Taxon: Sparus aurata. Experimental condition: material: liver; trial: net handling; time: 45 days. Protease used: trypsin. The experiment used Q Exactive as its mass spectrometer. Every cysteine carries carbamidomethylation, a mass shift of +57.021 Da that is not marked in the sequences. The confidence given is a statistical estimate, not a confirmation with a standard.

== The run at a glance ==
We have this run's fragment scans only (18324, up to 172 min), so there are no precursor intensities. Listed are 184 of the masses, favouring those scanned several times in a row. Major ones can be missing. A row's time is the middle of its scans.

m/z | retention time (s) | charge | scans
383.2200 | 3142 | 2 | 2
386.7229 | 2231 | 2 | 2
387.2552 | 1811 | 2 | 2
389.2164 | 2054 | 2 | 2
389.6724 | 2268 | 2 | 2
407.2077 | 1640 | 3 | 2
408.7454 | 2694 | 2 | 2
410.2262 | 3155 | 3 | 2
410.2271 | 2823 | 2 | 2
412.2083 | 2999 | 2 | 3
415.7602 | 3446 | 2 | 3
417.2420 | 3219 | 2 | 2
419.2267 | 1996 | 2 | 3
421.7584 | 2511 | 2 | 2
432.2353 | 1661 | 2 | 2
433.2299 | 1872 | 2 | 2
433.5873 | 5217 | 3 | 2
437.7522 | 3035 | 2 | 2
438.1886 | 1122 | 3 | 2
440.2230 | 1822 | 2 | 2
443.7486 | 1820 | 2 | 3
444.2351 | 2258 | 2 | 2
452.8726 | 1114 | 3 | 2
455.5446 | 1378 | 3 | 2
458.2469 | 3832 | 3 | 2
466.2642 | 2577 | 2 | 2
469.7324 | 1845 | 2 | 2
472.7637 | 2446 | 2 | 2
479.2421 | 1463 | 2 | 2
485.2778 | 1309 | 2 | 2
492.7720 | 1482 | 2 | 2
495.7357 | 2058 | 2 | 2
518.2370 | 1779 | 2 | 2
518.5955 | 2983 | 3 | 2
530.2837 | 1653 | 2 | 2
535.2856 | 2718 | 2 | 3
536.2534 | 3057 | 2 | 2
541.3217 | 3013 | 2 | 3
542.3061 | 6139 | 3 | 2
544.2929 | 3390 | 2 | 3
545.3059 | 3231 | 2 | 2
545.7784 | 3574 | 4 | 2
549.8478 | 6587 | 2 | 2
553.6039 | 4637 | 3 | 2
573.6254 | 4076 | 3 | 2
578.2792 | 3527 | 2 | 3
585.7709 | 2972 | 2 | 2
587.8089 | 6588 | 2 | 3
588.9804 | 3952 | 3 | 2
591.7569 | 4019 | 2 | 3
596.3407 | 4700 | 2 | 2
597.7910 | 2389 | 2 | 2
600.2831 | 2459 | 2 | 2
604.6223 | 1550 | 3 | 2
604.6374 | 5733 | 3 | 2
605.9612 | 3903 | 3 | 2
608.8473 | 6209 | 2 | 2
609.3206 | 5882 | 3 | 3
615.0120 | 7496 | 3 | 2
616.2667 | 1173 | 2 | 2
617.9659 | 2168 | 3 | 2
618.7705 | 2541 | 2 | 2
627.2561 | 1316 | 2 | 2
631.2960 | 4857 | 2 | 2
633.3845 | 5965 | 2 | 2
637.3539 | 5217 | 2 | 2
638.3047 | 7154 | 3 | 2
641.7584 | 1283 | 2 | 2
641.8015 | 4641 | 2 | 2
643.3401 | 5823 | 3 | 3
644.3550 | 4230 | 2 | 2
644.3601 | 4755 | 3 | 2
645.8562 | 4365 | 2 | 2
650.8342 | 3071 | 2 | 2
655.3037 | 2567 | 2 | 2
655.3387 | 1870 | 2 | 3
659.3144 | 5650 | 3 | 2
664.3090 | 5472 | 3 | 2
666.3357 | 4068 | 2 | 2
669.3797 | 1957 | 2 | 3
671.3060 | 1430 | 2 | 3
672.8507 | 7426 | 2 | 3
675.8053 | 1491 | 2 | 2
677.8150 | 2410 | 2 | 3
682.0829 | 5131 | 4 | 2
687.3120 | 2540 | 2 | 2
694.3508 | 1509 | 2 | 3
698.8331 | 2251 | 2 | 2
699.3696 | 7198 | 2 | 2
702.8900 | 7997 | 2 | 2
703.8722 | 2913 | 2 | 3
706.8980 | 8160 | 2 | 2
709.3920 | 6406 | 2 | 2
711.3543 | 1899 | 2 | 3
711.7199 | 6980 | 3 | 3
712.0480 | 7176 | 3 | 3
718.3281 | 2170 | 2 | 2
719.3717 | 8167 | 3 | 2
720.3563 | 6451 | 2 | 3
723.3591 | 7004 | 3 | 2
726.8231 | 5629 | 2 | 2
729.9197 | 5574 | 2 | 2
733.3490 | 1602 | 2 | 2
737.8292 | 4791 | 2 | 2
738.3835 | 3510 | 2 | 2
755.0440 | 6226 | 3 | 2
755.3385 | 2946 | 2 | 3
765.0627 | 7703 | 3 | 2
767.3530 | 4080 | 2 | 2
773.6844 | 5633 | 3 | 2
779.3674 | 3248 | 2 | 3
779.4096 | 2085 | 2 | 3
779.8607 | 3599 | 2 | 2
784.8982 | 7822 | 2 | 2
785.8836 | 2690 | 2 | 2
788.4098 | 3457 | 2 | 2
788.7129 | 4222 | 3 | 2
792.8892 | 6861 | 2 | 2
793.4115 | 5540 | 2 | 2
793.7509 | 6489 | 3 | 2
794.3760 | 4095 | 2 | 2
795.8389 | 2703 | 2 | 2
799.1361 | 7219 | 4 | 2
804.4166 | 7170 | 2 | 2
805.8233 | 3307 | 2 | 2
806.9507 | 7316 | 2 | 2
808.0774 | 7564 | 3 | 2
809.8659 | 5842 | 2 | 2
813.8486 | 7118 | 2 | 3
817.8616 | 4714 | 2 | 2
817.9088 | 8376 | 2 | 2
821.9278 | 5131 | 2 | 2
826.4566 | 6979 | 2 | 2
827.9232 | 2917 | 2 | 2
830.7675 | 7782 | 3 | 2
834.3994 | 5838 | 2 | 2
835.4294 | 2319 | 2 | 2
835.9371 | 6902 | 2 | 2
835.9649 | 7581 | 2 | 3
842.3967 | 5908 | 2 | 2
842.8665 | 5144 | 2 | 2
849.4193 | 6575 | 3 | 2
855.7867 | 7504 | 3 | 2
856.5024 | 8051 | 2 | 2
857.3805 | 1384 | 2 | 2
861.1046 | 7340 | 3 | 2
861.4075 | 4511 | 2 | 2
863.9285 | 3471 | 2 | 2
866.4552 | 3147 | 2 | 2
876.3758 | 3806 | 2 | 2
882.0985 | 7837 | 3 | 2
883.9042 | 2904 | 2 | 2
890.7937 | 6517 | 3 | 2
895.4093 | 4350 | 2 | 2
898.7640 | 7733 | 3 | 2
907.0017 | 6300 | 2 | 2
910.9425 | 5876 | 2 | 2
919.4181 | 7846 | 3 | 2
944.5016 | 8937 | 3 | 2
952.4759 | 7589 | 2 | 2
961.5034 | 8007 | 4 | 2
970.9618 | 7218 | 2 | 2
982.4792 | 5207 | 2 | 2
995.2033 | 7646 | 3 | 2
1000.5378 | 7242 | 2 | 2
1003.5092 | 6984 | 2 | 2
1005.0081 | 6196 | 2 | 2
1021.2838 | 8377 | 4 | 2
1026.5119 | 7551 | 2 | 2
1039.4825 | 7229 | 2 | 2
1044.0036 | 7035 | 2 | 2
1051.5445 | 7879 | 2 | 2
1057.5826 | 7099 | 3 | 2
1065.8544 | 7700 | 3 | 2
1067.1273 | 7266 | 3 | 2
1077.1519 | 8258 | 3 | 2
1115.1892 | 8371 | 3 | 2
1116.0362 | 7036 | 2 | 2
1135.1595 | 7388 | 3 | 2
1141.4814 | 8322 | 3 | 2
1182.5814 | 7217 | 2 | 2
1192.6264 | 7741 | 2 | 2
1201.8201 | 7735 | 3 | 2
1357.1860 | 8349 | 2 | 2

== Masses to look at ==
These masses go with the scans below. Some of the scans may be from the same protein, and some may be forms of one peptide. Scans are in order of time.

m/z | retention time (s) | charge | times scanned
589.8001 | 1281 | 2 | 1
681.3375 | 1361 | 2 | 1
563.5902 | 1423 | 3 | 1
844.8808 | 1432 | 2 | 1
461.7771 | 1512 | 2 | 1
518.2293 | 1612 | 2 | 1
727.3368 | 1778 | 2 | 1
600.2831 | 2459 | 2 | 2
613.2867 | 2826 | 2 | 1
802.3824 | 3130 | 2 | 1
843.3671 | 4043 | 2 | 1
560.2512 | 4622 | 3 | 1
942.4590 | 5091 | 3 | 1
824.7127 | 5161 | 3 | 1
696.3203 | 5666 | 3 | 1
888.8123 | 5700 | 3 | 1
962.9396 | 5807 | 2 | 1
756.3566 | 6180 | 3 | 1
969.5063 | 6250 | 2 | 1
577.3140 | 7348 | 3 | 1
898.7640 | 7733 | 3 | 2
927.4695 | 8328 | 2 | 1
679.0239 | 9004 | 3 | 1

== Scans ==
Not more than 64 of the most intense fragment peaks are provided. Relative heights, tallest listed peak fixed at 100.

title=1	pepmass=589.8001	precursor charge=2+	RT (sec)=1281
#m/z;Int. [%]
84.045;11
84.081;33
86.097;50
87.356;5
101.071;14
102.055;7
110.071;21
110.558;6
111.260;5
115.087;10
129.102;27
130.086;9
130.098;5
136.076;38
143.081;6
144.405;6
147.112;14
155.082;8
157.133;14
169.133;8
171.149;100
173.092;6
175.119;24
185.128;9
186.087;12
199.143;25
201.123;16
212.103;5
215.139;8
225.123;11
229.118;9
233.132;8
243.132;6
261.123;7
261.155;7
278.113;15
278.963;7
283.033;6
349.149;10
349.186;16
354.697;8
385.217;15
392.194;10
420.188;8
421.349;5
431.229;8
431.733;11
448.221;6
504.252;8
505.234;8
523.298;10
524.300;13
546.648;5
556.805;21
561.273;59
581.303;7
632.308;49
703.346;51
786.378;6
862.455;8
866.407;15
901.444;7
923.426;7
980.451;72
Interpreted peaks: y1 (175.119), y5 (504.252), y6 (561.273), y7 (632.308), y8 (703.346), y9 (866.407), y10 (923.426), y11 (980.451), b2 (199.143), a2 (171.149), internal-AA-28 (115.087), internal-AA (143.081), internal-GQ (186.087), internal-GGY (278.113), internal-GGYA (349.149), immonium Q-17 (84.045), immonium Q (101.071), immonium Y (136.076)
Call: VVGGYAAGGSGQR (99%)
Protein: Keratin, type II cytoskeletal 8-like (LOC115583920, A0A671XHD7) (or a close relative)

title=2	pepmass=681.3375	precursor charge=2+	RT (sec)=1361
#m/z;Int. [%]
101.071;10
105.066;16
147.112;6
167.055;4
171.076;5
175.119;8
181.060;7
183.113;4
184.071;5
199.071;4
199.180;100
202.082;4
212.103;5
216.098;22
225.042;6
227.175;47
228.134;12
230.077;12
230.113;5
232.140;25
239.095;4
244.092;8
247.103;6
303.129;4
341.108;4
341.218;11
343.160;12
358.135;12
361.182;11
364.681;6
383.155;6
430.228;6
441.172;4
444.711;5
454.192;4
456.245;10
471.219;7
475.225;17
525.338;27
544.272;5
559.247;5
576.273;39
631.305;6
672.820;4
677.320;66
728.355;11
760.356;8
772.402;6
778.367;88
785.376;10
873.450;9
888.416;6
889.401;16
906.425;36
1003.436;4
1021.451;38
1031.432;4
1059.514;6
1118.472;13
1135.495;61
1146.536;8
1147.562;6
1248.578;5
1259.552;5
Interpreted peaks: y1 (175.119), y2 (232.140), y3 (361.182), y4 (475.225), y5 (576.273), y6 (677.320), y7 (778.367), y8 (906.425), y9 (1021.451), y10 (1135.495), y11 (1248.578), b2 (227.175), b3 (341.218), b4 (456.245), y5-17 (559.247), y7-18 (760.356), y8-18 (888.416), y8-17 (889.401), y8-18^2 (444.711), y9-18 (1003.436), y10-17 (1118.472), a2 (199.180), p-17^2 (672.820), internal-ND-28 (202.082), internal-QT-18 (212.103), internal-TN (216.098), internal-LN (228.134), internal-ND (230.077), internal-QT (230.113), internal-DQ (244.092), internal-LND (343.160), internal-NDQ (358.135), internal-LNDQ (471.219), immonium Q (101.071)
Call: ILNDQTTTNEGR (99%)
Protein: Zgc:136439 (zgc:136439, A0A671V241)

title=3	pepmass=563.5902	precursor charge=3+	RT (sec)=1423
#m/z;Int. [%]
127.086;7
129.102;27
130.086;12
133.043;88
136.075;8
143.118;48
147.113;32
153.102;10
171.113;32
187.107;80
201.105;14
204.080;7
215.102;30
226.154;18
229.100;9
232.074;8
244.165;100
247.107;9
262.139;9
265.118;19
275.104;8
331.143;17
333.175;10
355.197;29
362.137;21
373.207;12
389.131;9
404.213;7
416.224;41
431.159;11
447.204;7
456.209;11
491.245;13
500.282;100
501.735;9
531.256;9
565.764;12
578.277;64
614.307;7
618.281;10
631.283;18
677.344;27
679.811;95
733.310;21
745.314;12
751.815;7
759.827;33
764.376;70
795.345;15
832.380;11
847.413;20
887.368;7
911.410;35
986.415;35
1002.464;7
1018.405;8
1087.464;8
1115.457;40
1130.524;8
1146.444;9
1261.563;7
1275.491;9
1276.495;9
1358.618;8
Interpreted peaks: y1 (147.113), y2 (244.165), y3 (373.207), y3^2 (187.107), y6 (745.314), y8 (1002.464), y8^2 (501.735), y9 (1130.524), y9^2 (565.764), y10 (1261.563), y10^2 (631.283), y11 (1358.618), y11^2 (679.811), y12^2 (759.827), y13^2 (795.345), b2 (171.113), b3 (331.143), y1-18 (129.102), y1-17 (130.086), y2-18 (226.154), y3-18 (355.197), b2-18 (153.102), a2 (143.118), internal-PM-28 (201.105), internal-AC-28 (204.080), internal-PM (229.100), internal-AC (232.074), internal-CPM (389.131), internal-PMQTR (614.307), immonium C(cam) (133.043)
Call: VACPMQTRPCDEPK (99%)
Protein: Flavin-containing monooxygenase (LOC115592073, A0A671V067)

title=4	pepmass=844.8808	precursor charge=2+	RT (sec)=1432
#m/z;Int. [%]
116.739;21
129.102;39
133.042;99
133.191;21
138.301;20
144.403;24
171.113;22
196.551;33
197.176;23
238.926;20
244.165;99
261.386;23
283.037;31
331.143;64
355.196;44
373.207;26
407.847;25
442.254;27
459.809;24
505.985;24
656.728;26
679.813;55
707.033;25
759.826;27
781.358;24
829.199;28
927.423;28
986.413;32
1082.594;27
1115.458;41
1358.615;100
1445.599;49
Same neutral mass as scan 3, in a different charge state and at about the same time. Recurring here: scan 3's b2, b3, y2, y3, y11, y11^2 and y12^2.
Interpreted peaks: y2 (244.165), y3 (373.207), y11 (1358.615), y11^2 (679.813), y12^2 (759.826), b2 (171.113), b3 (331.143), b12 (1445.599), y1-18 (129.102), y3-18 (355.196), b8-17 (927.423), immonium C(cam) (133.042)
Call: VACPMQTRPCDEPK (90%)
Protein: Flavin-containing monooxygenase (LOC115592073, A0A671V067)

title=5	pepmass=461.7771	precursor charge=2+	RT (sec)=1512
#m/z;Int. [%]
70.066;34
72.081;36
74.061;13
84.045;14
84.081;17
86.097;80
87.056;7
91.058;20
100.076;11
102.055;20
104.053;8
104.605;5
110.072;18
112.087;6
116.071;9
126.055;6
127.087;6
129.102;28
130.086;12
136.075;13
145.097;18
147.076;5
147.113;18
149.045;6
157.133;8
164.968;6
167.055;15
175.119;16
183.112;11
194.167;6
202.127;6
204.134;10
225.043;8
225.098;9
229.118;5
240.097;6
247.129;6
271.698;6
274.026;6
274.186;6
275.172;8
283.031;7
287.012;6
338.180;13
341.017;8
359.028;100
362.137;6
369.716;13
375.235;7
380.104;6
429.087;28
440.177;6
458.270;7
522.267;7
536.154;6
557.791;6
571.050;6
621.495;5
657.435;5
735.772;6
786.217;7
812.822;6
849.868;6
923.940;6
Interpreted peaks: none
Call: unknown

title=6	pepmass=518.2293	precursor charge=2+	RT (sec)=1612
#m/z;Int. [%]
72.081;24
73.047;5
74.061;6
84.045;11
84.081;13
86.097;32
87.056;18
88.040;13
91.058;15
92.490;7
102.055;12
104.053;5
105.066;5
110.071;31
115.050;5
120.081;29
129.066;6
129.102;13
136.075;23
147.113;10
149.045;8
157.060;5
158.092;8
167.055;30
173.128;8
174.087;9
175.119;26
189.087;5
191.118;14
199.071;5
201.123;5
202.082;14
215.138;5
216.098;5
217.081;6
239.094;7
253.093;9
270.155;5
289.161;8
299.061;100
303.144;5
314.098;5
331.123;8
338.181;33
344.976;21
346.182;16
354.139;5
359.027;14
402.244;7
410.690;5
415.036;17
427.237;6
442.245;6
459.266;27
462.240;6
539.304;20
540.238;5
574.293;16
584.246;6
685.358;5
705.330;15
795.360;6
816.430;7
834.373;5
Interpreted peaks: y1 (175.119), y2 (289.161), y3 (346.182), y4 (459.266), y5 (574.293), y6 (705.330), y7 (834.373), b2 (202.082), b3 (331.123), y1-17 (158.092), y4-17 (442.245), b3-17 (314.098), a1 (87.056), a2 (174.087), immonium E-18 (84.045), immonium L/I (86.097), immonium D (88.040), immonium E (102.055), immonium M (104.053)
Call: NSEMDIGNR (99%)
Protein: protein-glutamine gamma-glutamyltransferase (tgm2l, A0A671VEC6)

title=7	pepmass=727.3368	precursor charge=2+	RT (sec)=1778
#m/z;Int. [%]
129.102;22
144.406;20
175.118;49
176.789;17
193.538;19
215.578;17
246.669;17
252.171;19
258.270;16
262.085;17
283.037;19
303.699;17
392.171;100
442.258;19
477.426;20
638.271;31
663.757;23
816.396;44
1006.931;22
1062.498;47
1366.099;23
Interpreted peaks: y1 (175.118), y3 (392.171), y7 (816.396), b2 (262.085), b5 (638.271), b9 (1062.498)
Call: CTGYRPIVDGCR (90%)
Protein: Xanthine dehydrogenase/oxidase (LOC115577014, A0A671YSL1)

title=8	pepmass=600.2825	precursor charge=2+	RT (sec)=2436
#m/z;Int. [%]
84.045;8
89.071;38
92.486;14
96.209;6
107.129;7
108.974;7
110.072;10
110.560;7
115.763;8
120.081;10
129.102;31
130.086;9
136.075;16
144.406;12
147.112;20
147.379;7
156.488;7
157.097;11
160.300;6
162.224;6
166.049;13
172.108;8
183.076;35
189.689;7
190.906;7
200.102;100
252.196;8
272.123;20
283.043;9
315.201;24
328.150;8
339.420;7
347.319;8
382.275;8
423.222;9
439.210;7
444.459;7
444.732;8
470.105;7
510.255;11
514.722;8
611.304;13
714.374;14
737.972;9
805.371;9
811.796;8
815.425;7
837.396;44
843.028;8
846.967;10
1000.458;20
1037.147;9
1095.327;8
Interpreted peaks: y1 (147.112), y3 (423.222), y4 (510.255), y5 (611.304), y7 (837.396), y8 (1000.458), b2 (200.102), y1-18 (129.102), y1-17 (130.086), b2-17 (183.076), a2 (172.108), internal-PET (328.150), immonium E-18 (84.045), immonium F (120.081), immonium Y (136.075)
Call: AQYPETSFEK (99%)
Protein: Probable imidazolonepropionase (AMDHD1, A0A671WWB4)

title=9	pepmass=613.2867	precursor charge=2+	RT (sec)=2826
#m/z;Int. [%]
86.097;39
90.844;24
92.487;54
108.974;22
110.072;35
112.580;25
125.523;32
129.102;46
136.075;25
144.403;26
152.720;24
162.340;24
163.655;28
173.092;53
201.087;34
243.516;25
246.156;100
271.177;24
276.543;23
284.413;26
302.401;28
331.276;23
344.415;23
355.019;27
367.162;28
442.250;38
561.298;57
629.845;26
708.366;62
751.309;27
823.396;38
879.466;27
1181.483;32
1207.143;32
Interpreted peaks: y2 (246.156), y5 (561.298), y6 (708.366), y7 (823.396), b2 (201.087), a2 (173.092)
Call: EATTDFTVDAR (99%)
Protein: Filamin A (flna, A0A671TL89)

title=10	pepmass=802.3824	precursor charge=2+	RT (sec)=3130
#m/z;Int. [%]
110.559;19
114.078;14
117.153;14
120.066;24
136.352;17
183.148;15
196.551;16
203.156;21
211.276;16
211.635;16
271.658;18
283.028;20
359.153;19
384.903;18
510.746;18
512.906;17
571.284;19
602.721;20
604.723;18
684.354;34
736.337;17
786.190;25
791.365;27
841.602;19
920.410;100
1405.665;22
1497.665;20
Interpreted peaks: y10 (920.410), b6 (684.354)
Call: TTNRNPGGGGNSTQSR (60%); another sequence or form (40%)
Protein: Ephrin-B3 (EFNB3, A0A671UU66), if the peptide is right

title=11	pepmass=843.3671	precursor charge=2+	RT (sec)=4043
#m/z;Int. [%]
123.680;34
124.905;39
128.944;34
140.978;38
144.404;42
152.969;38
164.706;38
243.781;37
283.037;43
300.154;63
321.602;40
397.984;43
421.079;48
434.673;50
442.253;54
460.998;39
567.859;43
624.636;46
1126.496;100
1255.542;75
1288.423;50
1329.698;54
Interpreted peaks: y9 (1126.496), y10 (1255.542), b3 (300.154)
Call: ADIMEGENNTYCIR (60%); another sequence or form (40%)
Protein: Filamin A (flna, A0A671TL89), if the peptide is right

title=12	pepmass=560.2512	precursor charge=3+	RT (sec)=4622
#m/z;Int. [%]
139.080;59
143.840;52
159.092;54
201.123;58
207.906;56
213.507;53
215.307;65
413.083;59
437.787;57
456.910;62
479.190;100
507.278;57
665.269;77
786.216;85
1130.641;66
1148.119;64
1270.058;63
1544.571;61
Interpreted peaks: y4 (479.190), y5 (665.269), immonium W (159.092)
Call: ADSQVEEAAIWGCDK (60%); another sequence or form (40%)
Protein: Profilin (LOC115578193, A0A671WUP5), if the peptide is right

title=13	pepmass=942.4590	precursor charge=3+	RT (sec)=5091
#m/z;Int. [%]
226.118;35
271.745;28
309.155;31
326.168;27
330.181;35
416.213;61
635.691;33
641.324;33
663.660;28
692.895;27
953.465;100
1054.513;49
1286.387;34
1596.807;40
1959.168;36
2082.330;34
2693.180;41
Interpreted peaks: y4 (416.213), y6 (641.324), y10 (953.465), y11 (1054.513)
Call: VTELSQLTANQEMPQTTPGSAPQPGDK (60%); another sequence or form (40%)
Protein: Pre-B-cell leukemia homeobox interacting protein 1a (pbxip1a, A0A671UNS6), if the peptide is right

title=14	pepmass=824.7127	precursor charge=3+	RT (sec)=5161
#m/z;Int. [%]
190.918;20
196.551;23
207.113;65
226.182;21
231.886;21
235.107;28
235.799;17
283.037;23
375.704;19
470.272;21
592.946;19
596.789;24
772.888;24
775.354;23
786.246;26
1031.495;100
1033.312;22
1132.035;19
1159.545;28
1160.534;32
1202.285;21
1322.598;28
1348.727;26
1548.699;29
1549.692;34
Interpreted peaks: y4 (470.272), y10 (1159.545), y11 (1322.598), y13 (1548.699), b2 (235.107), a2 (207.113), y13+i (1549.692)
Call: SFSTLEGTTPEYSCALEEHVSK (60%); another sequence or form (40%)
Protein: Cytochrome P450 1A1 (cyp1a1, O42457), if the peptide is right

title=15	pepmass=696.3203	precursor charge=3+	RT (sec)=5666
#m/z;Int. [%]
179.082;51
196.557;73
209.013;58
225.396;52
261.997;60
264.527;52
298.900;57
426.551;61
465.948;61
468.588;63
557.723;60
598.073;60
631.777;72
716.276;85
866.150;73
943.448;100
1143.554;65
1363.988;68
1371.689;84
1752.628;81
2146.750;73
Interpreted peaks: y5 (716.276), b8 (943.448), b10 (1143.554), b12 (1371.689)
Call: DNIRDITDSLIDHCEDR (60%); another sequence or form (40%)
Protein: Cytochrome P450 1A1 (cyp1a1, O42457), if the peptide is right

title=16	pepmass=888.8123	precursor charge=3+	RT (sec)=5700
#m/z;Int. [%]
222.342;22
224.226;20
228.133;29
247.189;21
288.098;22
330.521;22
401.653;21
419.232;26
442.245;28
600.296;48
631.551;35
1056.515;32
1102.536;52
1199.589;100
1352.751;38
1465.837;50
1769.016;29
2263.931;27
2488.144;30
Interpreted peaks: y10 (1102.536), y11 (1199.589), y11^2 (600.296), b2 (228.133), b13 (1352.751), b14 (1465.837)
Call: LNVGSDVRPTLTVLPPSSEELQQGK (60%); another sequence or form (40%)
Protein: a variant or close relative of Ig-like domain-containing protein (A0A671TI55), if the peptide is right

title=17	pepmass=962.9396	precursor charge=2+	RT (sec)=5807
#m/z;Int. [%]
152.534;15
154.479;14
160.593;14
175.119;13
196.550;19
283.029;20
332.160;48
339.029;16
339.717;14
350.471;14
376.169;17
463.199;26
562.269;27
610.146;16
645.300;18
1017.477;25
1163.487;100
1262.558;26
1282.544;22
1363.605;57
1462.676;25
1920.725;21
Interpreted peaks: y1 (175.119), y10 (1163.487), y11 (1262.558), y12 (1363.605), y13 (1462.676), b3 (332.160), b4 (463.199), b5 (562.269), b6-18 (645.300), internal-PFM (376.169)
Call: SPFMVTVGEACNPSLCR (90%)
Protein: Filamin A (flna, A0A671TL89)

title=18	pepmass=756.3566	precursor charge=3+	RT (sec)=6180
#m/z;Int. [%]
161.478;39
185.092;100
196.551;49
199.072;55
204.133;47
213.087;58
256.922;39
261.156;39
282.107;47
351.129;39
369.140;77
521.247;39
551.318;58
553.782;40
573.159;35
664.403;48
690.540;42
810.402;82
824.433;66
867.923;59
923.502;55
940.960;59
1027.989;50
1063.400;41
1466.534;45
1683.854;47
Interpreted peaks: y2 (261.156), y14^2 (810.402), y16^2 (940.960), y18^2 (1027.989), b2 (213.087), b3-18 (282.107), b4-18 (369.140), a2 (185.092)
Call: DPSSFNPDRFLNTDGTELNK (60%); another sequence or form (40%)
Protein: Cytochrome P450 1A1 (cyp1a1, O42457), if the peptide is right

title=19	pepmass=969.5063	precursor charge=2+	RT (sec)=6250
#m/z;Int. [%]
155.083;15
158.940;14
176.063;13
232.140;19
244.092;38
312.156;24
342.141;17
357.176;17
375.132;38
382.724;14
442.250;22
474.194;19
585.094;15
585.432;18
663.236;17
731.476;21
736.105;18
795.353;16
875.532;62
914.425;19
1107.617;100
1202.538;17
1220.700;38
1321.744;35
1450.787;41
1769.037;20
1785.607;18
Interpreted peaks: y6 (731.476), y8 (875.532), y10 (1107.617), y11 (1220.700), y12 (1321.744), y13 (1450.787), b3 (244.092), b4 (375.132), b9-18 (914.425)
Call: GGEMIETLTMGSTTLIRK (90%)
Protein: Fatty acid-binding protein, liver-type (Q4QY75)

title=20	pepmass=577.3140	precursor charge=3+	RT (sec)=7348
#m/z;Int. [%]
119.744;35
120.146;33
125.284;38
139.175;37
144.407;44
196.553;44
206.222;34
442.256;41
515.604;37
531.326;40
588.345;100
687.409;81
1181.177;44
Interpreted peaks: y5 (531.326), y6 (588.345), y7 (687.409)
Call: TCDVAVVGAGIVGLATAR (60%); another sequence or form (40%)
Protein: L-2-hydroxyglutarate dehydrogenase, mitochondrial (L2HGDH, A0A671X3U8), if the peptide is right

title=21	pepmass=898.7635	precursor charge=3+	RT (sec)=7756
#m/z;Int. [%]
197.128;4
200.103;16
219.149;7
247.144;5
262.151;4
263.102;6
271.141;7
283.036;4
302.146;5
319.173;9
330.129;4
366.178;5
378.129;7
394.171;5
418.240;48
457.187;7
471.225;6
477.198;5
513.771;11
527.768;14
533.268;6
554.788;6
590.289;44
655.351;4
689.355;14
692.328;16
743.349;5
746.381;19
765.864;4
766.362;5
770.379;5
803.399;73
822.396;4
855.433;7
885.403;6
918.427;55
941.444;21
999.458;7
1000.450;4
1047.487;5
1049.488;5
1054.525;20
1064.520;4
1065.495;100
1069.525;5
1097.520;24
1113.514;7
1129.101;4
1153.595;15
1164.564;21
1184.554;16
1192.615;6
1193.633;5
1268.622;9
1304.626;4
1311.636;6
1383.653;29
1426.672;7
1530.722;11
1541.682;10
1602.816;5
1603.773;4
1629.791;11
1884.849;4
Interpreted peaks: y2 (262.151), y3 (319.173), y4 (418.240), y5 (533.268), y6 (590.289), y7 (689.355), y8 (746.381), y9 (803.399), y10 (918.427), y11 (1065.495), y12 (1164.564), y13 (1311.636), y15 (1541.682), b2 (200.103), b3 (271.141), b6 (655.351), b7 (770.379), b9 (941.444), b9^2 (471.225), b10 (1054.525), b10^2 (527.768), b11 (1153.595), b12 (1268.622), b13 (1383.653), b13^2 (692.328), b14 (1530.722), b14^2 (765.864), b15 (1629.791), y3-17 (302.146), y11-18 (1047.487), internal-FV-28 (219.149), internal-FV (247.144), internal-DF (263.102), internal-VDD (330.129), internal-DDF (378.129), internal-VDDF (477.198), b14^2+i (766.362)
Call: AQALDRDGNLVDDFVFDGGVGDVGSR (99%)
Protein: L-2-hydroxyglutarate dehydrogenase, mitochondrial (L2HGDH, A0A671X3U8)

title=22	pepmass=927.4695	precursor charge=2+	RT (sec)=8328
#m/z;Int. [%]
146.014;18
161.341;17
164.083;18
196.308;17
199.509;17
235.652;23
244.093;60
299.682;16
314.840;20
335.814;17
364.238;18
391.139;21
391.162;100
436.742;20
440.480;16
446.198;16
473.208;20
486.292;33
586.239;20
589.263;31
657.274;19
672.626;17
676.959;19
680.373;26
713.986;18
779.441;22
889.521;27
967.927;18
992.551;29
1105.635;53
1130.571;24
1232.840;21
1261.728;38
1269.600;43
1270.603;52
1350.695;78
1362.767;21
Interpreted peaks: y4 (486.292), y11 (1350.695), b2 (244.093), b3 (391.162), internal-PTNFE (589.263)
Call: NEFIPTNFEIYPLEK (90%)
Protein: Insulin-degrading enzyme (IDE, A0A671UB15)
Likely interfering peptide: LSCETGVINVVTALYGR [z=2] - y6 (680.373), y7 (779.441), y9 (992.551), y10 (1105.635), y12 (1261.728), y13 (1362.767)

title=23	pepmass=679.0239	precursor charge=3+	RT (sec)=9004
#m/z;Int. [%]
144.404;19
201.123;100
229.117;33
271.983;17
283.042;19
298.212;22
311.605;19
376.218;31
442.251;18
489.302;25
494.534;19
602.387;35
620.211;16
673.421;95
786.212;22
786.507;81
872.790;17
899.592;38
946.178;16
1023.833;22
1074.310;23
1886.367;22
Interpreted peaks: y4 (376.218), y5 (489.302), y6 (602.387), y7 (673.421), y8 (786.507), y9 (899.592), b2 (229.117), a2 (201.123), internal-LIA (298.212)
Call: DLYSAEEAEQLIALISAAK (90%)
Protein: protein O-GlcNAcase (ogal, A0A671TJV9)

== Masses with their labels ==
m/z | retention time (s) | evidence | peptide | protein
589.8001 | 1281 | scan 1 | VVGGYAAGGSGQR | Keratin, type II cytoskeletal 8-like (A0A671XHD7) (or a close relative)
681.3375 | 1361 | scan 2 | ILNDQTTTNEGR | Zgc:136439 (A0A671V241)
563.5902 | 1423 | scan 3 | VACPMQTRPCDEPK | Flavin-containing monooxygenase (A0A671V067)
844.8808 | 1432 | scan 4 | VACPMQTRPCDEPK | Flavin-containing monooxygenase (A0A671V067)
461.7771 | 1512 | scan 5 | unknown | -
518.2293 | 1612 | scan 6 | NSEMDIGNR | tgm2l
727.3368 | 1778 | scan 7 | CTGYRPIVDGCR | Xanthine dehydrogenase/oxidase (A0A671YSL1)
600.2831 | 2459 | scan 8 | AQYPETSFEK | AMDHD1
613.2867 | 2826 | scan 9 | EATTDFTVDAR | flna
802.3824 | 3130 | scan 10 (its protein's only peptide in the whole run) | TTNRNPGGGGNSTQSR (uncertain) | EFNB3, if the peptide is right (rests on one peptide)
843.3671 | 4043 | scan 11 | ADIMEGENNTYCIR (uncertain) | flna, if the peptide is right
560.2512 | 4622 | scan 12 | ADSQVEEAAIWGCDK (uncertain) | Profilin (A0A671WUP5), if the peptide is right
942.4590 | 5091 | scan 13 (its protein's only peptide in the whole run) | VTELSQLTANQEMPQTTPGSAPQPGDK (uncertain) | pbxip1a, if the peptide is right (rests on one peptide)
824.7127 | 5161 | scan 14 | SFSTLEGTTPEYSCALEEHVSK (uncertain) | cyp1a1, if the peptide is right
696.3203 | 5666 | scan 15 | DNIRDITDSLIDHCEDR (uncertain) | cyp1a1, if the peptide is right
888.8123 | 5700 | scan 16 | LNVGSDVRPTLTVLPPSSEELQQGK (uncertain) | a variant or close relative of Ig-like domain-containing protein (A0A671TI55), if the peptide is right
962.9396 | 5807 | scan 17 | SPFMVTVGEACNPSLCR | flna
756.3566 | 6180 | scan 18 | DPSSFNPDRFLNTDGTELNK (uncertain) | cyp1a1, if the peptide is right
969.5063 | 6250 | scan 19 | GGEMIETLTMGSTTLIRK | Fatty acid-binding protein, liver-type (Q4QY75)
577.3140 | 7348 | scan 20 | TCDVAVVGAGIVGLATAR (uncertain) | L2HGDH, if the peptide is right
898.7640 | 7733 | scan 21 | AQALDRDGNLVDDFVFDGGVGDVGSR | L2HGDH
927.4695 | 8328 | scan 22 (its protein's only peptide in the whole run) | NEFIPTNFEIYPLEK | IDE (rests on one peptide)
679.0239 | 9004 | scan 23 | DLYSAEEAEQLIALISAAK | ogal

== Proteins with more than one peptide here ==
- Scans 9 and 17: 2 peptides of Filamin A (flna, A0A671TL89). These scans cover residues 468-484 and 1206-1216 of its 2561 residues. Scan 11 may belong here too.